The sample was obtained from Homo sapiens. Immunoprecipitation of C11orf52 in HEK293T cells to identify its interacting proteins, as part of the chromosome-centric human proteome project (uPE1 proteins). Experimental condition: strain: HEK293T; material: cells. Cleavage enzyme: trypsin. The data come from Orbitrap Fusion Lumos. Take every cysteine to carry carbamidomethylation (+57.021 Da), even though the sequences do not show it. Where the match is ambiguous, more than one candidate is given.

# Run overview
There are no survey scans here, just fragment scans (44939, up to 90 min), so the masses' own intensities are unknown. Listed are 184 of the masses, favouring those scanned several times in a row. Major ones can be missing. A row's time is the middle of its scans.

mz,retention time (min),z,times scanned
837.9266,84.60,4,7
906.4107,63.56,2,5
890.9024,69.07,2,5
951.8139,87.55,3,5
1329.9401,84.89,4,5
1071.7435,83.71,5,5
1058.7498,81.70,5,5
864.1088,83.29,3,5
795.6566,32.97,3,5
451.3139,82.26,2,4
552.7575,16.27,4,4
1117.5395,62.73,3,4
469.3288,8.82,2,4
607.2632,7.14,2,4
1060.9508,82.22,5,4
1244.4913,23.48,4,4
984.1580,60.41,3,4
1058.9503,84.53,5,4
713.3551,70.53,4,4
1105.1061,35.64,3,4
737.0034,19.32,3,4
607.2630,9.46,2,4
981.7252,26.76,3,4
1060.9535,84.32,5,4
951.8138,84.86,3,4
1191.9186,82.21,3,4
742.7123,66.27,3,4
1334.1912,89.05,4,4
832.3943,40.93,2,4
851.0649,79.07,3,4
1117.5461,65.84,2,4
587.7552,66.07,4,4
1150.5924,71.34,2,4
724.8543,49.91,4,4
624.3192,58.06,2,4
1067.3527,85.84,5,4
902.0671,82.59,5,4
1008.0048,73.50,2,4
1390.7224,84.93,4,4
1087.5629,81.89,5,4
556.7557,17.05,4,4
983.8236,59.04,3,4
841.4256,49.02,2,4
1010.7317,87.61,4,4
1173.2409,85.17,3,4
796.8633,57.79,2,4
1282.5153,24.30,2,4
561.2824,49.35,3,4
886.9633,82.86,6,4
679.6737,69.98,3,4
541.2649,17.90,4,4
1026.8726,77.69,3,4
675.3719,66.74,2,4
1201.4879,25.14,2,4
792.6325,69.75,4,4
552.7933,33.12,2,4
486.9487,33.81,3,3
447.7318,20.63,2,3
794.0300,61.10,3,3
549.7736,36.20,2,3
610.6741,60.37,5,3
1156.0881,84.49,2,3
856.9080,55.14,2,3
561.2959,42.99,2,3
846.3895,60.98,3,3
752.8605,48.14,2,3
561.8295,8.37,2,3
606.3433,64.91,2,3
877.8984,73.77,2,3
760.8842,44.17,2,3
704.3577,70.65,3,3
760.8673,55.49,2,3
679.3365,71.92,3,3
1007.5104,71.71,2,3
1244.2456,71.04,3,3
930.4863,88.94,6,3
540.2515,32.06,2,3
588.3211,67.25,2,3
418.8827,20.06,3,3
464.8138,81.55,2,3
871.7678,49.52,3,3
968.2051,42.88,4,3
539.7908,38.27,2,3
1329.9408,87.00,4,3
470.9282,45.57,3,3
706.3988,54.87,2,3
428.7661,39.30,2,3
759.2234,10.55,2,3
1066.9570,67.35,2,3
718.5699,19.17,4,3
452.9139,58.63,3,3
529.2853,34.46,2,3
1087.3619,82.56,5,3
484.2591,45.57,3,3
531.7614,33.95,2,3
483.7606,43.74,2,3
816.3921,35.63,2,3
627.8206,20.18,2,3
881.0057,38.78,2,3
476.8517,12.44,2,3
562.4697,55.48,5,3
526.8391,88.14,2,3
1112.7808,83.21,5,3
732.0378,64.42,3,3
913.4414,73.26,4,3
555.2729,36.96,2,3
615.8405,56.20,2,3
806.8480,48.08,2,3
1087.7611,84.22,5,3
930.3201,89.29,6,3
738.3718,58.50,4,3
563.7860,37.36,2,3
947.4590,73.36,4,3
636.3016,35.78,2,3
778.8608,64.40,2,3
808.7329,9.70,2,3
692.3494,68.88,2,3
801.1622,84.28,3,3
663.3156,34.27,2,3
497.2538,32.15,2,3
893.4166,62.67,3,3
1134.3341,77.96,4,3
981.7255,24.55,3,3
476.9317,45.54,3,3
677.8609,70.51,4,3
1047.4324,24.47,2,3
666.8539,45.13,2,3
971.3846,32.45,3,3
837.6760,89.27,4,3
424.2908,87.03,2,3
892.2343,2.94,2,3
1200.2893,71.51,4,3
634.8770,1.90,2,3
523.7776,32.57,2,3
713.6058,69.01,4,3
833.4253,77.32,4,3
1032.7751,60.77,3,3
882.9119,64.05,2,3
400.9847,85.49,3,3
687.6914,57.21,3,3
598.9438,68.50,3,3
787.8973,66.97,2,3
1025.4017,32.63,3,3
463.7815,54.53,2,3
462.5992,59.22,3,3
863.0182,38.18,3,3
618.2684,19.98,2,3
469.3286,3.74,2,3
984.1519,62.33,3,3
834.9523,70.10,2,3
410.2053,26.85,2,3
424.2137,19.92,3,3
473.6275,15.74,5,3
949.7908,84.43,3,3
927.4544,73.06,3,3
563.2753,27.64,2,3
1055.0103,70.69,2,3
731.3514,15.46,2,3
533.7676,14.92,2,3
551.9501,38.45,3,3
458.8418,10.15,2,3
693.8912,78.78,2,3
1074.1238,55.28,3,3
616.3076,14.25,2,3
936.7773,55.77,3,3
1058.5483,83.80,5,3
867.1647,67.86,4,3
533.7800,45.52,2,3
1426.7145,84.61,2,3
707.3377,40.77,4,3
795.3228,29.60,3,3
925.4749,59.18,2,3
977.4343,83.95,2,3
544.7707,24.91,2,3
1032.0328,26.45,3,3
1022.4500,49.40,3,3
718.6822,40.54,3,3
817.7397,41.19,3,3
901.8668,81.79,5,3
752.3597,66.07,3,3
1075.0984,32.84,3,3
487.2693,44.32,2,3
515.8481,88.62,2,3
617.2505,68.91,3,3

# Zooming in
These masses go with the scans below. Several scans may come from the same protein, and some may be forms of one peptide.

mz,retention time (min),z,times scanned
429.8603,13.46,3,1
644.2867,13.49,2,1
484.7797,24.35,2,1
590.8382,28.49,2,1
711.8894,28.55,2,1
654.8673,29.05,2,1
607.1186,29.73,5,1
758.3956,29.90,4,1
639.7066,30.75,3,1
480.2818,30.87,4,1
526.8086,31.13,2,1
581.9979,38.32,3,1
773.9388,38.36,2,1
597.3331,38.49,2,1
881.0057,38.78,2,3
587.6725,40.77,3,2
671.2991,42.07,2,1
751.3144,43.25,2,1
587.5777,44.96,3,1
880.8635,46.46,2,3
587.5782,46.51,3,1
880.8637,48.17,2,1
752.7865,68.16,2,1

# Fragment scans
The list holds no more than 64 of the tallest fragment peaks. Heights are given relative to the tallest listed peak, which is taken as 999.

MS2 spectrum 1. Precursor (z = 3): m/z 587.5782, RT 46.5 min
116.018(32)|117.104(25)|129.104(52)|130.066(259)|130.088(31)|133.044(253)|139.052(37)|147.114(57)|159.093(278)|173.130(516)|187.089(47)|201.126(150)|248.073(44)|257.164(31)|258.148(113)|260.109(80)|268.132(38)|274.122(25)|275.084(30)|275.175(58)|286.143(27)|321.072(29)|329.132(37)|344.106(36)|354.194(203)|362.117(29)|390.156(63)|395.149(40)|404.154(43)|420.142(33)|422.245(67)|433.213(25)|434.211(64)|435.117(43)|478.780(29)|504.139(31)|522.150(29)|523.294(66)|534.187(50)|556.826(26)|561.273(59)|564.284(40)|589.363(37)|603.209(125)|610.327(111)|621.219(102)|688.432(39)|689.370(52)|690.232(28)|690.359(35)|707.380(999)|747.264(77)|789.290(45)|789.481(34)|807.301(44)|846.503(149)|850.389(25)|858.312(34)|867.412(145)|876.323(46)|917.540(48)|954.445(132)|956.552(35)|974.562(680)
Peptide candidates:
1) VCCGGSWSCPSTFQK, probability 0.99
Source protein: Uncharacterized protein C11orf52 (C11orf52, Q96A22)
Explained peaks: 147.114 (y1) | 275.175 (y2) | 422.245 (y3) | 523.294 (y4) | 610.327 (y5) | 707.380 (y6) | 354.194 (y6 2+) | 867.412 (y7) | 434.211 (y7 2+) | 954.445 (y8) | 260.109 (b2) | 420.142 (b3) | 534.187 (b5) | 621.219 (b6) | 807.301 (b7) | 129.104 (y1-H2O) | 130.088 (y1-NH3) | 257.164 (y2-H2O) | 258.148 (y2-NH3) | 689.370 (y6-H2O) | 690.359 (y6-NH3) | 850.389 (y7-NH3) | 603.209 (b6-H2O) | 789.290 (b7-H2O) | 876.323 (b8-H2O) | 248.073 (int. SC) | 268.132 (int. PST-H2O) | 274.122 (int. SW) | 275.084 (int. CGG) | 286.143 (int. PST) | 321.072 (int. CC) | 362.117 (int. CGGS) | 433.213 (int. PSTF) | 435.117 (int. CCGG) | 561.273 (int. PSTFQ) | 133.044 (imm. C(cam)) | 159.093 (imm. W)

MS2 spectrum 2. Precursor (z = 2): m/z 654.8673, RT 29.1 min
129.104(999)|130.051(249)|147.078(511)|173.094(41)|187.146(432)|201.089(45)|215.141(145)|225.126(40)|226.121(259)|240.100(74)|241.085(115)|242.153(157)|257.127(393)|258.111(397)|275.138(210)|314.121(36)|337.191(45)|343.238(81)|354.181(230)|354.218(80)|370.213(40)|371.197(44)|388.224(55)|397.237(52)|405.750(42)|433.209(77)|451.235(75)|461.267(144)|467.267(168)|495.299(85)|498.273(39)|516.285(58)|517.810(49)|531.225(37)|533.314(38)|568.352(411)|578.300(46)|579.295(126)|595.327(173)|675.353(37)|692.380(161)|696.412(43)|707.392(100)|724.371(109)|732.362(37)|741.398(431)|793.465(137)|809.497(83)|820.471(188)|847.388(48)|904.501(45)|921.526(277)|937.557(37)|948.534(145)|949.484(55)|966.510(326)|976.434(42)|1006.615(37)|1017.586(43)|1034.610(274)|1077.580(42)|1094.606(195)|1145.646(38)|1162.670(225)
Peptide candidates:
1) TLKPQPQQLQQ, probability 0.99
Source protein: Uncharacterized protein C11orf52 (C11orf52, Q96A22)
Explained peaks: 147.078 (y1) | 275.138 (y2) | 388.224 (y3) | 516.285 (y4) | 741.398 (y6) | 966.510 (y8) | 1094.606 (y9) | 215.141 (b2) | 343.238 (b3) | 568.352 (b5) | 793.465 (b7) | 397.237 (b7 2+) | 921.526 (b8) | 461.267 (b8 2+) | 1034.610 (b9) | 517.810 (b9 2+) | 1162.670 (b10) | 130.051 (y1-NH3) | 257.127 (y2-H2O) | 258.111 (y2-NH3) | 370.213 (y3-H2O) | 371.197 (y3-NH3) | 498.273 (y4-H2O) | 724.371 (y6-NH3) | 949.484 (y8-NH3) | 1077.580 (y9-NH3) | 904.501 (b8-NH3) | 1017.586 (b9-NH3) | 1145.646 (b10-NH3) | 187.146 (a2) | 1006.615 (a9) | 226.121 (int. PQ) | 242.153 (int. QL) | 354.181 (int. QPQ) | 354.218 (int. KPQ) | 451.235 (int. PQPQ) | 467.267 (int. PQQL) | 579.295 (int. PQPQQ) | 595.327 (int. PQQLQ) | 692.380 (int. PQPQQL)

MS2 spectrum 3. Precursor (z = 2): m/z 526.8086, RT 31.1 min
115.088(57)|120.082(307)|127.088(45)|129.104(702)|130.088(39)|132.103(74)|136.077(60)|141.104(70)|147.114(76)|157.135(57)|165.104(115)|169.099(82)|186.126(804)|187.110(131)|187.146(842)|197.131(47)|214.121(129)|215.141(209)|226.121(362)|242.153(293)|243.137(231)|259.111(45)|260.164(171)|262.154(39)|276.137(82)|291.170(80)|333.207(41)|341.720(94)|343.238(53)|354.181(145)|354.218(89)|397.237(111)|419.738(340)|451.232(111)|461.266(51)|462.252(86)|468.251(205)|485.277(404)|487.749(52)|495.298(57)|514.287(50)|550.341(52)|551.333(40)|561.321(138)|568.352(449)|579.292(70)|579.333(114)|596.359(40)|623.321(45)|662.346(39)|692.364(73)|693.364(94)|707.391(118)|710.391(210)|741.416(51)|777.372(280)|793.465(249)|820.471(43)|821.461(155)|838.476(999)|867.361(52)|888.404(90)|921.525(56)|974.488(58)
Relative to scan 2, the neutral mass is about 256.12 Da lighter. The peaks in common include scan 2's b2, b3, b5, b7, b7 2+, b8 and b8 2+. Moved by the same mass: scan 2's y3 to 132.103 (y1 here), y4 to 260.164 (y2 here), y6 to 485.277 (y4 here), y8 to 710.391 (y6 here).
Peptide candidates:
1) TLKPQPQQL, probability 0.99
Source protein: Uncharacterized protein C11orf52 (C11orf52, Q96A22)
Explained peaks: 132.103 (y1) | 260.164 (y2) | 485.277 (y4) | 710.391 (y6) | 215.141 (b2) | 343.238 (b3) | 568.352 (b5) | 333.207 (b6 2+) | 793.465 (b7) | 397.237 (b7 2+) | 921.525 (b8) | 461.266 (b8 2+) | 242.153 (y2-H2O) | 243.137 (y2-NH3) | 468.251 (y4-NH3) | 693.364 (y6-NH3) | 821.461 (y7-NH3) | 197.131 (b2-H2O) | 550.341 (b5-H2O) | 187.146 (a2) | 226.121 (int. PQ) | 354.181 (int. QPQ) | 354.218 (int. KPQ) | 451.232 (int. PQPQ) | 579.292 (int. PQPQQ)

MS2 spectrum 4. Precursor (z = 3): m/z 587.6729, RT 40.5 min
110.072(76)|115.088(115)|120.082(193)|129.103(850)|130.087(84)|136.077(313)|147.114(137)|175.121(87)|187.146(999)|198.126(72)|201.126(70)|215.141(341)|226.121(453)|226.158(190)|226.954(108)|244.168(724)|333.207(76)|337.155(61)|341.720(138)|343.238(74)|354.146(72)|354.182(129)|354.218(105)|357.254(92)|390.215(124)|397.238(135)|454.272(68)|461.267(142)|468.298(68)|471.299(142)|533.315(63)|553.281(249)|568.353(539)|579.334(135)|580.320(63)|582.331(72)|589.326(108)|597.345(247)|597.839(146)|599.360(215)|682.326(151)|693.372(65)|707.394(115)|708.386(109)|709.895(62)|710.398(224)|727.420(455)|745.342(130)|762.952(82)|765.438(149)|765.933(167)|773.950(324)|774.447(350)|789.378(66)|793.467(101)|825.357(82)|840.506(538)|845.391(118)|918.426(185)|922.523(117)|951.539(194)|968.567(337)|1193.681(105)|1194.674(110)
Relative to scan 2, this peptide measures about 452.28 Da heavier. Shared peaks include that scan's b2, b3, b5, b7, b7 2+ and b8 2+. Moved by the same mass: that scan's y1 to 599.360 (y5 here), y2 to 727.420 (y6 here), y3 to 840.506 (y7 here), y4 to 968.567 (y8 here), y6 to 1193.681 (y10 here).
Peptide candidates:
1) TLKPQPQQLQQNLPK, probability 0.99
Source protein: Uncharacterized protein C11orf52 (C11orf52, Q96A22)
Explained peaks: 147.114 (y1) | 244.168 (y2) | 357.254 (y3) | 471.299 (y4) | 599.360 (y5) | 727.420 (y6) | 840.506 (y7) | 968.567 (y8) | 1193.681 (y10) | 597.345 (y10 2+) | 709.895 (y12 2+) | 773.950 (y13 2+) | 215.141 (b2) | 343.238 (b3) | 568.353 (b5) | 333.207 (b6 2+) | 793.467 (b7) | 397.238 (b7 2+) | 461.267 (b8 2+) | 129.103 (y1-H2O) | 130.087 (y1-NH3) | 226.158 (y2-H2O) | 454.272 (y4-NH3) | 582.331 (y5-NH3) | 710.398 (y6-NH3) | 951.539 (y8-NH3) | 765.438 (y13-NH3 2+) | 187.146 (a2) | 198.126 (int. PQ-CO) | 226.121 (int. PQ) | 354.182 (int. QPQ) | 354.218 (int. KPQ) | 765.933 (y13-NH3 2+ iso1) | 774.447 (y13 2+ iso1)
Probably co-isolated: FAQHGTFEYEYSQR [z=3] - 175.121 (y1) | 390.215 (y3) | 553.281 (y4) | 682.326 (y5) | 789.378 (b7) | 845.391 (y6) | 918.426 (b8)

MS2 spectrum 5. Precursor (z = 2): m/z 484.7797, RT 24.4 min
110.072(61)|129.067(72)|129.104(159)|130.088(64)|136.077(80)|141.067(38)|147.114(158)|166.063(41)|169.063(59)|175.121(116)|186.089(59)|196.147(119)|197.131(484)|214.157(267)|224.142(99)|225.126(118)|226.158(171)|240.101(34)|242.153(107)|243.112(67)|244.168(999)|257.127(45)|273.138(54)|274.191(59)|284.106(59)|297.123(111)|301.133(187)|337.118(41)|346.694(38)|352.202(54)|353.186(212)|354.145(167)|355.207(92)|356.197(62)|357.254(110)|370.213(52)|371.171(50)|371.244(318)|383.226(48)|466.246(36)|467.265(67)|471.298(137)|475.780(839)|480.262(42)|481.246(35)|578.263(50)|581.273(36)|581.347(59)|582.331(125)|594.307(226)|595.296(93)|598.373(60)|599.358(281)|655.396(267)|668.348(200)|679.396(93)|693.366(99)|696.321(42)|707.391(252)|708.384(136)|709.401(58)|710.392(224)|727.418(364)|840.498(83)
Compared with scan 4, this peptide measures about 792.45 Da lighter. Recurring here: scan 4's y1, y2, y3, y4, y5, y6 and y7.
Peptide candidates:
1) QLQQNLPK, probability 0.99
Source protein: Uncharacterized protein C11orf52 (C11orf52, Q96A22)
Explained peaks: 147.114 (y1) | 244.168 (y2) | 357.254 (y3) | 471.298 (y4) | 599.358 (y5) | 727.418 (y6) | 840.498 (y7) | 242.153 (b2) | 370.213 (b3) | 129.104 (y1-H2O) | 130.088 (y1-NH3) | 226.158 (y2-H2O) | 582.331 (y5-NH3) | 710.392 (y6-NH3) | 224.142 (b2-H2O) | 225.126 (b2-NH3) | 352.202 (b3-H2O) | 353.186 (b3-NH3) | 480.262 (b4-H2O) | 481.246 (b4-NH3) | 594.307 (b5-H2O) | 595.296 (b5-NH3) | 707.391 (b6-H2O) | 214.157 (a2) | 475.780 (precursor-H2O 2+) | 243.112 (int. QN) | 257.127 (int. QQ) | 356.197 (int. QNL) | 371.171 (int. QQN)

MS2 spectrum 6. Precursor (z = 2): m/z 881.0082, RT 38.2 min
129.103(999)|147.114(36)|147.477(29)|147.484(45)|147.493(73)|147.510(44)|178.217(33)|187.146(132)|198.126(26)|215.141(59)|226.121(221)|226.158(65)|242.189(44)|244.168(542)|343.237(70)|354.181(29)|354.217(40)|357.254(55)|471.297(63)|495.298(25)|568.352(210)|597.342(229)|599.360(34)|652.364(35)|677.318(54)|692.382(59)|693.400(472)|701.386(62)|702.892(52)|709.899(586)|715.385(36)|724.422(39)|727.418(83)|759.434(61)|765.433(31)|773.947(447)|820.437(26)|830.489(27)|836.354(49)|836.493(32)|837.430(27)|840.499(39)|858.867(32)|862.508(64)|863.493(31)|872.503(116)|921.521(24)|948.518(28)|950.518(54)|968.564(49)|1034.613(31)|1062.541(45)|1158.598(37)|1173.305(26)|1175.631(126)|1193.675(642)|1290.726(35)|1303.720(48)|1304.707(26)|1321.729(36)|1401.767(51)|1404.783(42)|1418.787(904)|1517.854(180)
Same neutral mass as scan 4, in a different charge state, but 2 min earlier. The peaks in common include that scan's y5, y6, y7, y8, y10, y10 2+, y12 2+ and y13 2+.
Peptide candidates:
1) TLKPQPQQLQQNLPK, probability 0.99
Source protein: Uncharacterized protein C11orf52 (C11orf52, Q96A22)
Explained peaks: 147.114 (y1) | 244.168 (y2) | 357.254 (y3) | 471.297 (y4) | 599.360 (y5) | 727.418 (y6) | 840.499 (y7) | 968.564 (y8) | 1193.675 (y10) | 597.342 (y10 2+) | 1321.729 (y11) | 1418.787 (y12) | 709.899 (y12 2+) | 773.947 (y13 2+) | 830.489 (y14 2+) | 215.141 (b2) | 343.237 (b3) | 568.352 (b5) | 921.521 (b8) | 1034.613 (b9) | 1290.726 (b11) | 1404.783 (b12) | 702.892 (b12 2+) | 1517.854 (b13) | 759.434 (b13 2+) | 129.103 (y1-H2O) | 226.158 (y2-H2O) | 1304.707 (y11-NH3) | 1401.767 (y12-NH3) | 701.386 (y12-NH3 2+) | 765.433 (y13-NH3 2+) | 187.146 (a2) | 872.503 (precursor-NH3 2+) | 198.126 (int. PQ-CO) | 226.121 (int. PQ) | 242.189 (int. LK) | 354.181 (int. QPQ) | 354.217 (int. KPQ) | 692.382 (int. PQPQQL)

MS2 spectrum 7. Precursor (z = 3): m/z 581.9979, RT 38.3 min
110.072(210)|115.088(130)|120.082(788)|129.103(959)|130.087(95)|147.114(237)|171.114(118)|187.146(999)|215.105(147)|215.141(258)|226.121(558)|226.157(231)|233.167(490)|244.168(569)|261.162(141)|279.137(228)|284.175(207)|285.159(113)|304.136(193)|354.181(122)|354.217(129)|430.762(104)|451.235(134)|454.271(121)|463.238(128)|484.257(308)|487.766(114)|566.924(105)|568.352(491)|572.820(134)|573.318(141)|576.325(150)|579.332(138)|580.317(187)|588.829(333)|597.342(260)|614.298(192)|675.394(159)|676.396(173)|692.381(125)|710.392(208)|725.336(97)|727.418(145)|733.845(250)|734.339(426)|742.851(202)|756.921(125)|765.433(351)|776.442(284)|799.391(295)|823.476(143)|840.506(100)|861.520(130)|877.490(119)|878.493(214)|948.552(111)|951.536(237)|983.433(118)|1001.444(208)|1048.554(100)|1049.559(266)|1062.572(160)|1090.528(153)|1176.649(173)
Peptide candidates:
1) TLKPQPQ(-nh3)QLQQNLPK, probability 0.35
2) TLKPQPQQLQQN(-nh3)LPK, probability 0.25
3) TLKPQPQQ(-nh3)LQQNLPK, probability 0.10
Localization is not certain.
Source protein: Uncharacterized protein C11orf52 (C11orf52, Q96A22), if the peptide is right
Explained peaks, taking the likeliest candidate: 147.114 (y1) | 244.168 (y2) | 727.418 (y6) | 840.506 (y7) | 1176.649 (y10) | 588.829 (y10 2+) | 765.433 (y13 2+) | 215.141 (b2) | 568.352 (b5) | 776.442 (b7) | 129.103 (y1-H2O) | 130.087 (y1-NH3) | 226.157 (y2-H2O) | 454.271 (y4-NH3) | 710.392 (y6-NH3) | 823.476 (y7-NH3) | 951.536 (y8-NH3) | 1062.572 (y9-NH3) | 580.317 (y10-NH3 2+) | 756.921 (y13-NH3 2+) | 187.146 (a2) | 576.325 (precursor-NH3 3+) | 354.217 (int. KPQ) | 484.257 (int. LQQN)

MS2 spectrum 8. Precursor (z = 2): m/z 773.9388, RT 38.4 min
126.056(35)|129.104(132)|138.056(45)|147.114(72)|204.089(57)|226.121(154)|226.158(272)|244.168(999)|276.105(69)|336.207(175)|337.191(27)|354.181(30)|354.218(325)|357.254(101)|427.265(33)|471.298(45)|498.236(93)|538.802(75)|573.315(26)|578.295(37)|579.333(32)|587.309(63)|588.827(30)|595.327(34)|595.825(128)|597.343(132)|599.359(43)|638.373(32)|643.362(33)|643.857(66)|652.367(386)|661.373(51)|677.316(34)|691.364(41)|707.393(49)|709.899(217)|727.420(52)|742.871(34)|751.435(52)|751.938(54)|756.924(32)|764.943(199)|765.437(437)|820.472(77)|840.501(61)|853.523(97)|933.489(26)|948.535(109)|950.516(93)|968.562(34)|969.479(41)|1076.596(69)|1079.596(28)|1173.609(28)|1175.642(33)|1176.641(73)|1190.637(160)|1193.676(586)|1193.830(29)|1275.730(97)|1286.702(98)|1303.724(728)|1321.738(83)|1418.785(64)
Against scan 4, the neutral mass is about 214.13 Da lighter. Shared peaks include that scan's y4, y5, y6, y7, y8, y10, y10 2+ and y12 2+. Moved by the same mass: that scan's b5 to 354.218 (b3 here), b7 to 579.333 (b5 here).
Peptide candidates:
1) KPQPQQLQQNLPK, probability 0.99
Source protein: Uncharacterized protein C11orf52 (C11orf52, Q96A22)
Explained peaks: 147.114 (y1) | 244.168 (y2) | 357.254 (y3) | 471.298 (y4) | 599.359 (y5) | 727.420 (y6) | 840.501 (y7) | 968.562 (y8) | 1193.676 (y10) | 597.343 (y10 2+) | 1321.738 (y11) | 661.373 (y11 2+) | 1418.785 (y12) | 709.899 (y12 2+) | 226.158 (b2) | 354.218 (b3) | 579.333 (b5) | 707.393 (b6) | 820.472 (b7) | 948.535 (b8) | 1076.596 (b9) | 538.802 (b9 2+) | 1190.637 (b10) | 595.825 (b10 2+) | 1303.724 (b11) | 652.367 (b11 2+) | 129.104 (y1-H2O) | 1079.596 (y9-NH3) | 1176.641 (y10-NH3) | 588.827 (y10-NH3 2+) | 336.207 (b3-H2O) | 337.191 (b3-NH3) | 1173.609 (b10-NH3) | 587.309 (b10-NH3 2+) | 1286.702 (b11-NH3) | 643.362 (b11-H2O 2+) | 643.857 (b11-NH3 2+) | 1275.730 (a11) | 764.943 (precursor-H2O 2+) | 765.437 (precursor-NH3 2+) | 226.121 (int. PQ) | 354.181 (int. QPQ) | 595.327 (int. PQQLQ)

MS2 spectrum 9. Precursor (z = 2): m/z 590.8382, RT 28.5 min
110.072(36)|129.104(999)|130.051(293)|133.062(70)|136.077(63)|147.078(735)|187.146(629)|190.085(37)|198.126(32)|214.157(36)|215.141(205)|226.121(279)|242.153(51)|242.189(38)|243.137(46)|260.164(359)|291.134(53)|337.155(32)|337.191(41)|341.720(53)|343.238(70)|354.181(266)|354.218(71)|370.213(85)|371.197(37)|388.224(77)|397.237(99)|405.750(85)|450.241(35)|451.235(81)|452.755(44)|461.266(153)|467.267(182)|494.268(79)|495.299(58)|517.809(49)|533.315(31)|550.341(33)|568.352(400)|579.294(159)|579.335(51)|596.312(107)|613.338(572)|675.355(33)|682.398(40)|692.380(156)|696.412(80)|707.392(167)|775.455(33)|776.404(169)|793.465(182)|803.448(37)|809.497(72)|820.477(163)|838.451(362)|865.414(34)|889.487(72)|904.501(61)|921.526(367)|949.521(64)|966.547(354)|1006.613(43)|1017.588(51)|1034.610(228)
Against scan 2, the neutral mass is about 128.06 Da lighter. Recurring here: scan 2's b5, b7, b7 2+, b8, b8 2+, b9, b9 2+ and y1. Moved by the same mass: that scan's y3 to 260.164 (y2 here), y4 to 388.224 (y3 here), y6 to 613.338 (y5 here), y8 to 838.451 (y7 here), y9 to 966.547 (y8 here).
Peptide candidates:
1) TLKPQPQQLQ, probability 0.99
Source protein: Uncharacterized protein C11orf52 (C11orf52, Q96A22)
Explained peaks: 147.078 (y1) | 260.164 (y2) | 388.224 (y3) | 613.338 (y5) | 838.451 (y7) | 966.547 (y8) | 215.141 (b2) | 343.238 (b3) | 568.352 (b5) | 793.465 (b7) | 397.237 (b7 2+) | 921.526 (b8) | 461.266 (b8 2+) | 1034.610 (b9) | 517.809 (b9 2+) | 130.051 (y1-NH3) | 242.153 (y2-H2O) | 243.137 (y2-NH3) | 370.213 (y3-H2O) | 371.197 (y3-NH3) | 596.312 (y5-NH3) | 949.521 (y8-NH3) | 550.341 (b5-H2O) | 775.455 (b7-H2O) | 904.501 (b8-NH3) | 452.755 (b8-NH3 2+) | 1017.588 (b9-NH3) | 187.146 (a2) | 1006.613 (a9) | 198.126 (int. PQ-CO) | 226.121 (int. PQ) | 242.189 (int. LK) | 354.181 (int. QPQ) | 354.218 (int. KPQ) | 451.235 (int. PQPQ) | 467.267 (int. PQQL) | 579.294 (int. PQPQQ) | 692.380 (int. PQPQQL)

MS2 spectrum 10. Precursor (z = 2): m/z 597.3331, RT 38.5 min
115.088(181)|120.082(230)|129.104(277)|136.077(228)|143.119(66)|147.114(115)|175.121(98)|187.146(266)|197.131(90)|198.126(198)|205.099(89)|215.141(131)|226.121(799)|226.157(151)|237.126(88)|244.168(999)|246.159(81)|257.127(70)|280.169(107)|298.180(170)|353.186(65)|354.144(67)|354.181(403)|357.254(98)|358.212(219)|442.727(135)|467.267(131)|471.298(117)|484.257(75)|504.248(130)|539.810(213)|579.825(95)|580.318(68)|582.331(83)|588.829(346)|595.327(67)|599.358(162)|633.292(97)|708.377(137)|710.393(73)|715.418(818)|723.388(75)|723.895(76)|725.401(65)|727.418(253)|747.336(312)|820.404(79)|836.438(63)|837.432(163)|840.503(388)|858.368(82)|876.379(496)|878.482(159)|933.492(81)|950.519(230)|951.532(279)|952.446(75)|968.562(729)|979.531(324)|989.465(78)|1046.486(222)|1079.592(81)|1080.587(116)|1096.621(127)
Against scan 5, the neutral mass is about 225.11 Da heavier. The peaks in common include scan 5's y1, y2, y3, y4, y5, y6 and y7. Moved by the same mass: that scan's b2 to 467.267 (b4 here), b3 to 595.327 (b5 here).
Peptide candidates:
1) PQQLQQNLPK, probability 0.99
Source protein: Uncharacterized protein C11orf52 (C11orf52, Q96A22)
Explained peaks: 147.114 (y1) | 244.168 (y2) | 357.254 (y3) | 471.298 (y4) | 599.358 (y5) | 727.418 (y6) | 840.503 (y7) | 968.562 (y8) | 1096.621 (y9) | 226.121 (b2) | 354.181 (b3) | 467.267 (b4) | 595.327 (b5) | 723.388 (b6) | 837.432 (b7) | 950.519 (b8) | 129.104 (y1-H2O) | 226.157 (y2-H2O) | 582.331 (y5-NH3) | 710.393 (y6-NH3) | 951.532 (y8-NH3) | 1079.592 (y9-NH3) | 820.404 (b7-NH3) | 933.492 (b8-NH3) | 198.126 (a2) | 588.829 (precursor-NH3 2+) | 257.127 (int. QQ) | 484.257 (int. LQQN)

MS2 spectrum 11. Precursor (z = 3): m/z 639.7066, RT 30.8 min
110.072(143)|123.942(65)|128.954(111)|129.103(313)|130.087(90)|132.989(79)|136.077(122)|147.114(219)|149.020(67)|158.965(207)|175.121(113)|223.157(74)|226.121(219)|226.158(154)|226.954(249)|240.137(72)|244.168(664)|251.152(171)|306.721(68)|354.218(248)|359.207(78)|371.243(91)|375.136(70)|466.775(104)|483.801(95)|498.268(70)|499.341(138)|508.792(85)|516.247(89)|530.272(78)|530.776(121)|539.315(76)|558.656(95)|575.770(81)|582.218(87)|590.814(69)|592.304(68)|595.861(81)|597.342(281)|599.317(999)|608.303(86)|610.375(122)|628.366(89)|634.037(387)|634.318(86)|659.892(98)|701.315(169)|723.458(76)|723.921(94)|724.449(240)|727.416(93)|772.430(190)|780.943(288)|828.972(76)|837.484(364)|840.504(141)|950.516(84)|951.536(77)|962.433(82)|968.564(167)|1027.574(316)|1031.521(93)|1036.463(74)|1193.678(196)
Relative to scan 6, this peptide measures about 156.10 Da heavier. The peaks in common include scan 6's y1, y2, y6, y7, y8, y10 and y10 2+. Shifted by that mass, divided by the ion's charge: scan 6's b2 to 371.243 (b3 here), b3 to 499.341 (b4 here), b5 to 724.449 (b6 here), b12 2+ to 780.943 (b13 2+ here), b13 2+ to 837.484 (b14 2+ here).
Peptide candidates:
1) RTLKPQPQQLQQNLPK, probability 0.99
Source protein: Uncharacterized protein C11orf52 (C11orf52, Q96A22)
Explained peaks: 147.114 (y1) | 244.168 (y2) | 727.416 (y6) | 840.504 (y7) | 968.564 (y8) | 1193.678 (y10) | 597.342 (y10 2+) | 371.243 (b3) | 499.341 (b4) | 724.449 (b6) | 539.315 (b9 2+) | 595.861 (b10 2+) | 659.892 (b11 2+) | 723.921 (b12 2+) | 780.943 (b13 2+) | 837.484 (b14 2+) | 129.103 (y1-H2O) | 130.087 (y1-NH3) | 226.158 (y2-H2O) | 951.536 (y8-NH3) | 354.218 (b3-NH3) | 466.775 (b8-NH3 2+) | 772.430 (b13-NH3 2+) | 828.972 (b14-NH3 2+) | 634.037 (precursor-NH3 3+) | 226.121 (int. PQ)

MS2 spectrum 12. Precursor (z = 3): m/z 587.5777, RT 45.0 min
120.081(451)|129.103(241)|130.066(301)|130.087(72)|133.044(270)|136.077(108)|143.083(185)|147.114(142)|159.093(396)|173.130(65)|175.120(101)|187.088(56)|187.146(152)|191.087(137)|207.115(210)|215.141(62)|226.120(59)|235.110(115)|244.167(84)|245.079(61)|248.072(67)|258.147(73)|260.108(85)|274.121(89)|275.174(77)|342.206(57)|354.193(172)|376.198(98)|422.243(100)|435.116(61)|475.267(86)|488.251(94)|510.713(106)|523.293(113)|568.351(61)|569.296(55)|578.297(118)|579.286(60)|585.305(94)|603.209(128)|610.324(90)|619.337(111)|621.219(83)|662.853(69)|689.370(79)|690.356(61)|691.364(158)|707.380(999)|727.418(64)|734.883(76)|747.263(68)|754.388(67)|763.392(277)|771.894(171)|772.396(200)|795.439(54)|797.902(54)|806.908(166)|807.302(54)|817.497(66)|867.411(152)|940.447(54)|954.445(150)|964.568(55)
Same precursor as scan 1, but 2 min earlier. The peaks in common include scan 1's y2, y3, y4, y5, y6, y6 2+, y7 and y8.
Peptide candidates:
1) VCCGGSWSCPSTFQK, probability 0.99
Source protein: Uncharacterized protein C11orf52 (C11orf52, Q96A22)
Explained peaks: 147.114 (y1) | 275.174 (y2) | 422.243 (y3) | 523.293 (y4) | 610.324 (y5) | 707.380 (y6) | 354.193 (y6 2+) | 867.411 (y7) | 954.445 (y8) | 260.108 (b2) | 621.219 (b6) | 807.302 (b7) | 129.103 (y1-H2O) | 130.087 (y1-NH3) | 258.147 (y2-NH3) | 689.370 (y6-H2O) | 690.356 (y6-NH3) | 603.209 (b6-H2O) | 248.072 (int. SC) | 274.121 (int. SW) | 435.116 (int. CCGG) | 120.081 (imm. F) | 133.044 (imm. C(cam)) | 159.093 (imm. W)

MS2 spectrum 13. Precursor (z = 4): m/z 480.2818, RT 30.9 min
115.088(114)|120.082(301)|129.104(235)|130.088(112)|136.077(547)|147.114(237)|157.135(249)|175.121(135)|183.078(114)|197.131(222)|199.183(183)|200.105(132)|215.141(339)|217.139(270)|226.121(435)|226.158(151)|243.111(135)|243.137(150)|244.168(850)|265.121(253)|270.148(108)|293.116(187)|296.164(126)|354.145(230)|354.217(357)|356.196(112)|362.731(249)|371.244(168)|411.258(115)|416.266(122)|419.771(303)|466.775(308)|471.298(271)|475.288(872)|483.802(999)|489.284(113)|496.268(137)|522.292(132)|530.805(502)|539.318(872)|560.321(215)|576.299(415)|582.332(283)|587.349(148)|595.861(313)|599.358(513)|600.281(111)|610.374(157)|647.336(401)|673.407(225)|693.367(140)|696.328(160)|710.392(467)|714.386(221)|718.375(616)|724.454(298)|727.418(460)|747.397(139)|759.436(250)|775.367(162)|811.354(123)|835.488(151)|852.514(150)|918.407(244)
Peptide candidates:
1) RTLKPQPQQLQQNLPK picked at isotope +1, probability 0.99
Source protein: Uncharacterized protein C11orf52 (C11orf52, Q96A22)
Explained peaks: 147.114 (y1) | 244.168 (y2) | 471.298 (y4) | 599.358 (y5) | 727.418 (y6) | 371.244 (b3) | 724.454 (b6) | 362.731 (b6 2+) | 411.258 (b7 2+) | 475.288 (b8 2+) | 539.318 (b9 2+) | 595.861 (b10 2+) | 129.104 (y1-H2O) | 130.088 (y1-NH3) | 226.158 (y2-H2O) | 582.332 (y5-NH3) | 710.392 (y6-NH3) | 354.217 (b3-NH3) | 466.775 (b8-NH3 2+) | 530.805 (b9-NH3 2+) | 587.349 (b10-NH3 2+) | 197.131 (int. TL-H2O) | 215.141 (int. TL) | 226.121 (int. PQ) | 243.111 (int. QN) | 356.196 (int. QNL)

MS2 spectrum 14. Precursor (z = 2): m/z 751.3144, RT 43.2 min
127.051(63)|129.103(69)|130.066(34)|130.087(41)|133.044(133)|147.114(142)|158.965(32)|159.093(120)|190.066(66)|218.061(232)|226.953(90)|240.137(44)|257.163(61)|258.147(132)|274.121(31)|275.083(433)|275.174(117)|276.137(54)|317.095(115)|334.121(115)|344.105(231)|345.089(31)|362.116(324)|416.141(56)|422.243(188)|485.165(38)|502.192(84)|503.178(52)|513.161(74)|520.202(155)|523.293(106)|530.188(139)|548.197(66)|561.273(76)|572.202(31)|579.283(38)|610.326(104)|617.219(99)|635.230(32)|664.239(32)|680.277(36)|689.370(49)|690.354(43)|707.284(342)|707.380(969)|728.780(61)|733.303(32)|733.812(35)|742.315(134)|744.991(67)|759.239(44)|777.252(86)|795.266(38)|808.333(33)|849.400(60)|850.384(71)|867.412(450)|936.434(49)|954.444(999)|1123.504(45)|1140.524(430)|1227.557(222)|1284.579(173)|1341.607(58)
Compared with scan 12, this peptide measures about 259.10 Da lighter. The peaks in common include scan 12's y1, y2, y3, y4, y5, y6, y7 and y8. Shifted by that mass: that scan's b6 to 362.116 (b4 here), b7 to 548.197 (b5 here).
Peptide candidates:
1) CGGSWSCPSTFQK, probability 0.99
Source protein: Uncharacterized protein C11orf52 (C11orf52, Q96A22)
Explained peaks: 147.114 (y1) | 275.174 (y2) | 422.243 (y3) | 523.293 (y4) | 610.326 (y5) | 707.380 (y6) | 867.412 (y7) | 954.444 (y8) | 1140.524 (y9) | 1227.557 (y10) | 1284.579 (y11) | 1341.607 (y12) | 218.061 (b2) | 275.083 (b3) | 362.116 (b4) | 548.197 (b5) | 635.230 (b6) | 795.266 (b7) | 129.103 (y1-H2O) | 130.087 (y1-NH3) | 257.163 (y2-H2O) | 258.147 (y2-NH3) | 689.370 (y6-H2O) | 690.354 (y6-NH3) | 849.400 (y7-H2O) | 850.384 (y7-NH3) | 936.434 (y8-H2O) | 1123.504 (y9-NH3) | 344.105 (b4-H2O) | 530.188 (b5-H2O) | 617.219 (b6-H2O) | 777.252 (b7-H2O) | 133.044 (a1) | 190.066 (a2) | 334.121 (a4) | 520.202 (a5) | 742.315 (precursor-H2O 2+) | 274.121 (int. SW) | 276.137 (int. FQ) | 561.273 (int. PSTFQ) | 159.093 (imm. W)

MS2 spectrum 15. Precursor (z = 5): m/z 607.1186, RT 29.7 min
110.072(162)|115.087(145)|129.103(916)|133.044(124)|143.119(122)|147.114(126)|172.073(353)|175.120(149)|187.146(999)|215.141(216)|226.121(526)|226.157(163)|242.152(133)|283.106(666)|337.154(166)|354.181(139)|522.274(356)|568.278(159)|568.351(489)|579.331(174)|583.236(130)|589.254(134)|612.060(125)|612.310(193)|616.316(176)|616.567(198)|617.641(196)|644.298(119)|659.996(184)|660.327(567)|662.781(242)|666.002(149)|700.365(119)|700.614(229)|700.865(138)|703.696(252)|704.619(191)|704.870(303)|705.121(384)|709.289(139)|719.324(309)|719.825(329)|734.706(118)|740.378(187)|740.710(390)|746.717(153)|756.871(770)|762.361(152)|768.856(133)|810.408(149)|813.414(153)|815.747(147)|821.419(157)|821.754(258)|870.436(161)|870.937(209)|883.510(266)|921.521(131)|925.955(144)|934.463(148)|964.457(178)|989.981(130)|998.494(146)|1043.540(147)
Peptide candidates:
1) TLKPQPQQLQQNLPKGHETTGHTYER picked at isotope +2, probability 0.99
Source protein: Uncharacterized protein C11orf52 (C11orf52, Q96A22)
Explained peaks: 175.120 (y1) | 568.278 (y4) | 762.361 (y6) | 964.457 (y8) | 644.298 (y11 2+) | 756.871 (y13 2+) | 813.414 (y14 2+) | 870.436 (y15 2+) | 934.463 (y16 2+) | 998.494 (y17 2+) | 666.002 (y17 3+) | 703.696 (y18 3+) | 821.419 (y21 3+) | 215.141 (b2) | 568.351 (b5) | 921.521 (b8) | 925.955 (y16-NH3 2+) | 989.981 (y17-NH3 2+) | 187.146 (a2) | 354.181 (int. QPQ) | 110.072 (imm. H) | 821.754 (y21 3+ iso1) | 870.937 (y15 2+ iso1)

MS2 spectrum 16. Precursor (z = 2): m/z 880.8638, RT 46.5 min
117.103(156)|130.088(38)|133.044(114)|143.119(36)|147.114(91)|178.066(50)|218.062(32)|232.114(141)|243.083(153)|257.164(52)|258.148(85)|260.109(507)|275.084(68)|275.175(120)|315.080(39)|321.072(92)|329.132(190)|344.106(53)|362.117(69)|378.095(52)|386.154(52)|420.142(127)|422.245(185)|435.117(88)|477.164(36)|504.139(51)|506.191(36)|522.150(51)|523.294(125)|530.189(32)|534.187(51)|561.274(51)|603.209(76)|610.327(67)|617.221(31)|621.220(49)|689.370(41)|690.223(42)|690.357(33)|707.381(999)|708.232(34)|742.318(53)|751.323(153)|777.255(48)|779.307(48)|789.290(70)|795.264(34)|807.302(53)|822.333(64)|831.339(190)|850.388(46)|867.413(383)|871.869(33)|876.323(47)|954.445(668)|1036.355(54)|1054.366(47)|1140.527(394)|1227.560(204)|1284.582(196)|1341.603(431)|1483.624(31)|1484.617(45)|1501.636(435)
The same neutral mass as scan 1, at another charge and at about the same time. Shared peaks include scan 1's y1, y2, y3, y4, y5, y6, y7 and y8.
Peptide candidates:
1) VCCGGSWSCPSTFQK, probability 0.99
Source protein: Uncharacterized protein C11orf52 (C11orf52, Q96A22)
Explained peaks: 147.114 (y1) | 275.175 (y2) | 422.245 (y3) | 523.294 (y4) | 610.327 (y5) | 707.381 (y6) | 867.413 (y7) | 954.445 (y8) | 1140.527 (y9) | 1227.560 (y10) | 1284.582 (y11) | 1341.603 (y12) | 1501.636 (y13) | 751.323 (y13 2+) | 831.339 (y14 2+) | 260.109 (b2) | 420.142 (b3) | 477.164 (b4) | 534.187 (b5) | 621.220 (b6) | 807.302 (b7) | 1054.366 (b9) | 130.088 (y1-NH3) | 257.164 (y2-H2O) | 258.148 (y2-NH3) | 689.370 (y6-H2O) | 690.357 (y6-NH3) | 850.388 (y7-NH3) | 1483.624 (y13-H2O) | 1484.617 (y13-NH3) | 742.318 (y13-H2O 2+) | 822.333 (y14-H2O 2+) | 603.209 (b6-H2O) | 789.290 (b7-H2O) | 876.323 (b8-H2O) | 1036.355 (b9-H2O) | 232.114 (a2) | 506.191 (a5) | 779.307 (a7) | 871.869 (precursor-H2O 2+) | 218.062 (int. CG) | 275.084 (int. CGG) | 321.072 (int. CC) | 362.117 (int. CGGS) | 378.095 (int. CCG) | 435.117 (int. CCGG) | 561.274 (int. PSTFQ) | 133.044 (imm. C(cam))

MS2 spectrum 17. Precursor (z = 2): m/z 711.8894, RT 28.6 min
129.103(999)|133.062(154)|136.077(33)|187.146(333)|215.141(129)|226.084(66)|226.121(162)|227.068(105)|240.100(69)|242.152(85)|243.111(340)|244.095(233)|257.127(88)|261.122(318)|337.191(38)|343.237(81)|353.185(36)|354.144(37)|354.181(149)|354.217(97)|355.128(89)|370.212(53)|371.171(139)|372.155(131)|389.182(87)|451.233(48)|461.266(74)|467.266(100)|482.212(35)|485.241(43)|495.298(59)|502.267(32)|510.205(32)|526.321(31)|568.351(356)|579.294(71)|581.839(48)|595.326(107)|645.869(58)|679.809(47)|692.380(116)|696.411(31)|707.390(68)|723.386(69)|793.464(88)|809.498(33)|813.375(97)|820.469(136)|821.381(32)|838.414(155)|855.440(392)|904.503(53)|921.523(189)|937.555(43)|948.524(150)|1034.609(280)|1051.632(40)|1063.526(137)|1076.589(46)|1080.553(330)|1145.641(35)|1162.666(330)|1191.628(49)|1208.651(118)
Relative to scan 2, this peptide measures about 114.04 Da heavier. Recurring here: that scan's b2, b3, b5, b7, b8, b8 2+, b9 and b10. Shifted by that mass: scan 2's y1 to 261.122 (y2 here), y2 to 389.182 (y3 here), y3 to 502.267 (y4 here), y6 to 855.440 (y7 here), y8 to 1080.553 (y9 here).
Peptide candidates:
1) TLKPQPQQLQQN, probability 0.99
Source protein: Uncharacterized protein C11orf52 (C11orf52, Q96A22)
Explained peaks: 133.062 (y1) | 261.122 (y2) | 389.182 (y3) | 502.267 (y4) | 855.440 (y7) | 1080.553 (y9) | 1208.651 (y10) | 215.141 (b2) | 343.237 (b3) | 568.351 (b5) | 793.464 (b7) | 921.523 (b8) | 461.266 (b8 2+) | 1034.609 (b9) | 1162.666 (b10) | 581.839 (b10 2+) | 645.869 (b11 2+) | 243.111 (y2-H2O) | 244.095 (y2-NH3) | 371.171 (y3-H2O) | 372.155 (y3-NH3) | 485.241 (y4-NH3) | 838.414 (y7-NH3) | 1063.526 (y9-NH3) | 1191.628 (y10-NH3) | 904.503 (b8-NH3) | 1145.641 (b10-NH3) | 187.146 (a2) | 226.121 (int. PQ) | 242.152 (int. QL) | 257.127 (int. QQ) | 354.181 (int. QPQ) | 354.217 (int. KPQ) | 370.212 (int. QQL) | 451.233 (int. PQPQ) | 467.266 (int. PQQL) | 579.294 (int. PQPQQ) | 595.326 (int. PQQLQ) | 692.380 (int. PQPQQL) | 723.386 (int. PQQLQQ)

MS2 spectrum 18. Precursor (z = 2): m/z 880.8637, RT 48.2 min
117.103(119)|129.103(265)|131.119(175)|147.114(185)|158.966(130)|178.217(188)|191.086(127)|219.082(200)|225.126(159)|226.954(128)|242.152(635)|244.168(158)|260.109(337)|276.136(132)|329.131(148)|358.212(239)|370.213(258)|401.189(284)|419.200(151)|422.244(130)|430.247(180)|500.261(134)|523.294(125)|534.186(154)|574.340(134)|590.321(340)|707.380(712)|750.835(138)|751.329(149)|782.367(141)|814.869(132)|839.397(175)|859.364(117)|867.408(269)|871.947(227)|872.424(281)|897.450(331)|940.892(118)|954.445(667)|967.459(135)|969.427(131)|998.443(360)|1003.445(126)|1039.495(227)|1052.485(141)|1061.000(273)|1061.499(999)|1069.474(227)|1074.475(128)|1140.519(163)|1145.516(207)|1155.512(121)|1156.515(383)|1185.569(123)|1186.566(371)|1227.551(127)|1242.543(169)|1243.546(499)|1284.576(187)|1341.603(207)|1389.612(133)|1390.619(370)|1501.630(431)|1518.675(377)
Same neutral mass as scan 1, at another charge, but 2 min later. Recurring here: scan 1's b2, b5, y1, y3, y4, y6, y7 and y8.
Peptide candidates:
1) VCCGGSWSCPSTFQK, probability 0.99
Source protein: Uncharacterized protein C11orf52 (C11orf52, Q96A22)
Explained peaks: 147.114 (y1) | 422.244 (y3) | 523.294 (y4) | 707.380 (y6) | 867.408 (y7) | 954.445 (y8) | 1140.519 (y9) | 1227.551 (y10) | 1284.576 (y11) | 1341.603 (y12) | 1501.630 (y13) | 751.329 (y13 2+) | 260.109 (b2) | 534.186 (b5) | 129.103 (y1-H2O)

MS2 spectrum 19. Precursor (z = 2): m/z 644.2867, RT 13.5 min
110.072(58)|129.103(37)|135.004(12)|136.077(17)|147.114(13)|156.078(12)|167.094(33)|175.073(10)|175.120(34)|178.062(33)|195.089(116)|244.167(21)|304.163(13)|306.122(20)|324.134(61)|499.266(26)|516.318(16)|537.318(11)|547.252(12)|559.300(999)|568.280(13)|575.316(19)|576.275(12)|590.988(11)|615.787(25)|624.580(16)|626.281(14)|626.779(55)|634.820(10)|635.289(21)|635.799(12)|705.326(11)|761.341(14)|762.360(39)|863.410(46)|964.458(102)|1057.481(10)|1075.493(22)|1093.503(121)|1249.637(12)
Peptide candidates:
1) GHETTGHTYER, probability 0.99
Source protein: Uncharacterized protein C11orf52 (C11orf52, Q96A22)
Explained peaks: 175.120 (y1) | 304.163 (y2) | 568.280 (y4) | 762.360 (y6) | 863.410 (y7) | 964.458 (y8) | 1093.503 (y9) | 547.252 (y9 2+) | 615.787 (y10 2+) | 195.089 (b2) | 324.134 (b3) | 1075.493 (y9-H2O) | 306.122 (b3-H2O) | 167.094 (a2) | 635.289 (precursor-H2O 2+) | 110.072 (imm. H) | 136.077 (imm. Y)

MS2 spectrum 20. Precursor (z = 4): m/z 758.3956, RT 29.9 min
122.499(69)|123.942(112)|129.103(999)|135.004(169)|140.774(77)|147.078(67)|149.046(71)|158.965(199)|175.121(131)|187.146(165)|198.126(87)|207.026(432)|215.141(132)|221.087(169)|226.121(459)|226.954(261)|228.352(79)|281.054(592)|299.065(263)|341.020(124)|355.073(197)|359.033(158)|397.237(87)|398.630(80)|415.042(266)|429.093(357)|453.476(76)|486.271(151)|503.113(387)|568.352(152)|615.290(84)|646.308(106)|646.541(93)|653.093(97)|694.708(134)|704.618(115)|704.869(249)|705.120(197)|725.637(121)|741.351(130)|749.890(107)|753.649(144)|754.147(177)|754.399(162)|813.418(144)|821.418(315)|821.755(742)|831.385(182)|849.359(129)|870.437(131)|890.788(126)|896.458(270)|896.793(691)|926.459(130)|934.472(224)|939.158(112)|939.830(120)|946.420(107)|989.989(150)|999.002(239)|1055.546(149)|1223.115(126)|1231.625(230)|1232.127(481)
Peptide candidates:
1) TLKPQPQQLQQNLPKGHETTGHTYER picked at isotope +1, probability 0.90
Source protein: Uncharacterized protein C11orf52 (C11orf52, Q96A22)
Explained peaks: 175.121 (y1) | 813.418 (y14 2+) | 870.437 (y15 2+) | 934.472 (y16 2+) | 1231.625 (y21 2+) | 821.418 (y21 3+) | 896.458 (y23 3+) | 939.158 (y24 3+) | 704.618 (y24 4+) | 215.141 (b2) | 568.352 (b5) | 397.237 (b7 2+) | 989.989 (y17-NH3 2+) | 1223.115 (y21-NH3 2+) | 187.146 (a2) | 753.649 (precursor-H2O 4+) | 704.869 (y24 4+ iso1) | 705.120 (y24 4+ iso2) | 821.755 (y21 3+ iso1) | 896.793 (y23 3+ iso1) | 1232.127 (y21 2+ iso1)

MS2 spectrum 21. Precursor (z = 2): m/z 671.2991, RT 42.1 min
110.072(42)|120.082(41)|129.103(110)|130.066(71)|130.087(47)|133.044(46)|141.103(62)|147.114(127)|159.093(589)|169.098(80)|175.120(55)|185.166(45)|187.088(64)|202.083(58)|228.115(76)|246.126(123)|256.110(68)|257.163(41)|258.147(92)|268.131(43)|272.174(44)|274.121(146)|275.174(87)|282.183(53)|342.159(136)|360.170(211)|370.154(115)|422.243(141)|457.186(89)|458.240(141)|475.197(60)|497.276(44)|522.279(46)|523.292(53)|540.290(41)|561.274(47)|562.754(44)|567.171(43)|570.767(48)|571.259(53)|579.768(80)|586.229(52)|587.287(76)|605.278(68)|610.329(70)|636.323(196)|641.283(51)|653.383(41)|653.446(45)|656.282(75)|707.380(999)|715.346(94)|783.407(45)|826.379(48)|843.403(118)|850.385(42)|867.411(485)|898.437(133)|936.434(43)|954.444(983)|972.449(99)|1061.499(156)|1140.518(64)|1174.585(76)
Compared with scan 14, this peptide measures about 160.03 Da lighter. Shared peaks include scan 14's y2, y3, y4, y5, y6, y7, y8 and y9. Shifted by that mass: scan 14's b4 to 202.083 (b3 here), b6 to 475.197 (b5 here).
Peptide candidates:
1) GGSWSCPSTFQK, probability 0.99
Source protein: Uncharacterized protein C11orf52 (C11orf52, Q96A22)
Explained peaks: 147.114 (y1) | 275.174 (y2) | 422.243 (y3) | 523.292 (y4) | 610.329 (y5) | 707.380 (y6) | 867.411 (y7) | 954.444 (y8) | 1140.518 (y9) | 570.767 (y9 2+) | 202.083 (b3) | 475.197 (b5) | 129.103 (y1-H2O) | 130.087 (y1-NH3) | 257.163 (y2-H2O) | 258.147 (y2-NH3) | 850.385 (y7-NH3) | 936.434 (y8-H2O) | 605.278 (y10-H2O 2+) | 370.154 (b4-H2O) | 457.186 (b5-H2O) | 246.126 (int. SW-CO) | 256.110 (int. SW-H2O) | 274.121 (int. SW) | 561.274 (int. PSTFQ) | 120.082 (imm. F) | 133.044 (imm. C(cam)) | 159.093 (imm. W)

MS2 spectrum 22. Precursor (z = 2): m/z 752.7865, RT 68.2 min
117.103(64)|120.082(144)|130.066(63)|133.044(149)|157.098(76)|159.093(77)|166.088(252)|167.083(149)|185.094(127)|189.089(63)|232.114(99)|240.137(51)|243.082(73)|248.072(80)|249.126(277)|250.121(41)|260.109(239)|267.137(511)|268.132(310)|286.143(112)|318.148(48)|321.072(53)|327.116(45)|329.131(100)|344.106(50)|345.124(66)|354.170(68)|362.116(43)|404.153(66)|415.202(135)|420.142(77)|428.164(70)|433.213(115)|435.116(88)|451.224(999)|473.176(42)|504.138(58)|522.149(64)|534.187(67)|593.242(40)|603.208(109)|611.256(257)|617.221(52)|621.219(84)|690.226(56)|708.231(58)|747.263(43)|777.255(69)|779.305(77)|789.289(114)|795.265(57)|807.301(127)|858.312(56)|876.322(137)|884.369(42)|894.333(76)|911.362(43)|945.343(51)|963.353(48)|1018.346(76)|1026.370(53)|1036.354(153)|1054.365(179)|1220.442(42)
Relative to scan 12, this peptide measures about 256.15 Da lighter. Recurring here: that scan's b2, b6 and b7. Moved by the same mass: that scan's y3 to 166.088 (y1 here), y4 to 267.137 (y2 here), y5 to 354.170 (y3 here), y6 to 451.224 (y4 here), y7 to 611.256 (y5 here).
Peptide candidates:
1) VCCGGSWSCPSTF, probability 0.99
Source protein: Uncharacterized protein C11orf52 (C11orf52, Q96A22)
Explained peaks: 166.088 (y1) | 267.137 (y2) | 354.170 (y3) | 451.224 (y4) | 611.256 (y5) | 884.369 (y7) | 260.109 (b2) | 420.142 (b3) | 534.187 (b5) | 621.219 (b6) | 807.301 (b7) | 894.333 (b8) | 1054.365 (b9) | 249.126 (y2-H2O) | 433.213 (y4-H2O) | 593.242 (y5-H2O) | 603.208 (b6-H2O) | 789.289 (b7-H2O) | 876.322 (b8-H2O) | 1036.354 (b9-H2O) | 1220.442 (b11-H2O) | 232.114 (a2) | 779.305 (a7) | 1026.370 (a9) | 157.098 (int. PS-CO) | 167.083 (int. PS-H2O) | 185.094 (int. PS) | 189.089 (int. ST) | 248.072 (int. SC) | 268.132 (int. PST-H2O) | 286.143 (int. PST) | 321.072 (int. CC) | 327.116 (int. SCP-H2O) | 345.124 (int. SCP) | 362.116 (int. CGGS) | 435.116 (int. CCGG) | 120.082 (imm. F) | 133.044 (imm. C(cam)) | 159.093 (imm. W)

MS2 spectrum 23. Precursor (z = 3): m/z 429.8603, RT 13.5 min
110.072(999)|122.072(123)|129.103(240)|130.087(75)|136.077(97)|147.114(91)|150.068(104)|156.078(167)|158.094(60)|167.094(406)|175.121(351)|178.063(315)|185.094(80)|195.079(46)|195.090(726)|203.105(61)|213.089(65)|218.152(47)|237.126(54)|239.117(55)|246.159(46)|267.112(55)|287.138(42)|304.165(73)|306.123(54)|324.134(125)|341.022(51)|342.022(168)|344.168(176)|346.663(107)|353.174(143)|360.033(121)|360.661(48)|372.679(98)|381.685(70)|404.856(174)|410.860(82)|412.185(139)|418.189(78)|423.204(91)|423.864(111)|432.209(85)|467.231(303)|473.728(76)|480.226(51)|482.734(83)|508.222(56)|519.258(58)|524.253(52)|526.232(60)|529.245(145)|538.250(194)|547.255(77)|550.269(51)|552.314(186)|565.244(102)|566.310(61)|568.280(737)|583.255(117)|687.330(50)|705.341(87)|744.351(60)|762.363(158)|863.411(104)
Same neutral mass as scan 19, in a different charge state and at about the same time. Shared peaks include that scan's b2, b3, y1, y2, y4, y6, y7 and y9 2+.
Peptide candidates:
1) GHETTGHTYER, probability 0.99
Source protein: Uncharacterized protein C11orf52 (C11orf52, Q96A22)
Explained peaks: 175.121 (y1) | 304.165 (y2) | 467.231 (y3) | 568.280 (y4) | 705.341 (y5) | 353.174 (y5 2+) | 762.363 (y6) | 381.685 (y6 2+) | 863.411 (y7) | 432.209 (y7 2+) | 482.734 (y8 2+) | 547.255 (y9 2+) | 410.860 (y10 3+) | 195.090 (b2) | 324.134 (b3) | 526.232 (b5) | 583.255 (b6) | 360.661 (b7 2+) | 158.094 (y1-NH3) | 287.138 (y2-NH3) | 550.269 (y4-H2O) | 687.330 (y5-H2O) | 344.168 (y5-H2O 2+) | 744.351 (y6-H2O) | 372.679 (y6-H2O 2+) | 423.204 (y7-H2O 2+) | 473.728 (y8-H2O 2+) | 538.250 (y9-H2O 2+) | 306.123 (b3-H2O) | 508.222 (b5-H2O) | 565.244 (b6-H2O) | 167.094 (a2) | 423.864 (precursor-H2O 3+) | 185.094 (int. TT-H2O) | 203.105 (int. TT) | 239.117 (int. HT) | 267.112 (int. HE) | 110.072 (imm. H) | 136.077 (imm. Y)

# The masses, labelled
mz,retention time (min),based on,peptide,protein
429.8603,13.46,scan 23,GHETTGHTYER,C11orf52
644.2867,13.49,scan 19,GHETTGHTYER,C11orf52
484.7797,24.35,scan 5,QLQQNLPK,C11orf52
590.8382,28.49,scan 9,TLKPQPQQLQ,C11orf52
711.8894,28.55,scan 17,TLKPQPQQLQQN,C11orf52
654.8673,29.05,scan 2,TLKPQPQQLQQ,C11orf52
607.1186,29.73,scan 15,TLKPQPQQLQQNLPKGHETTGHTYER picked at isotope +2,C11orf52
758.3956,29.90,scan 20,TLKPQPQQLQQNLPKGHETTGHTYER picked at isotope +1,C11orf52
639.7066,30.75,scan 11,RTLKPQPQQLQQNLPK,C11orf52
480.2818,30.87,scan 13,RTLKPQPQQLQQNLPK picked at isotope +1,C11orf52
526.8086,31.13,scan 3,TLKPQPQQL,C11orf52
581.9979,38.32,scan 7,TLKPQPQ(-nh3)QLQQNLPK (only a guess),"C11orf52, if the peptide is right"
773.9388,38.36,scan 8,KPQPQQLQQNLPK,C11orf52
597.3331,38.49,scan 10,PQQLQQNLPK,C11orf52
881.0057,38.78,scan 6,TLKPQPQQLQQNLPK,C11orf52
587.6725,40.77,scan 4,TLKPQPQQLQQNLPK,C11orf52
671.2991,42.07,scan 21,GGSWSCPSTFQK,C11orf52
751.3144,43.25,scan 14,CGGSWSCPSTFQK,C11orf52
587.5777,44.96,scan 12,VCCGGSWSCPSTFQK,C11orf52
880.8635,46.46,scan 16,VCCGGSWSCPSTFQK,C11orf52
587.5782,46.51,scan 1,VCCGGSWSCPSTFQK,C11orf52
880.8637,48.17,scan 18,VCCGGSWSCPSTFQK,C11orf52
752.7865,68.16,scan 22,VCCGGSWSCPSTF,C11orf52

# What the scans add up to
- Scans 1, 2, 3, 4, 5, 6, 8, 9, 10, 11, 12, 13, 14, 15, 16, 17, 18, 19, 20, 21, 22 and 23: 15 peptides of Uncharacterized protein C11orf52 (C11orf52, Q96A22). These scans cover residues 5-19 and 29-55 of its 123 residues. Scan 7 may belong here too.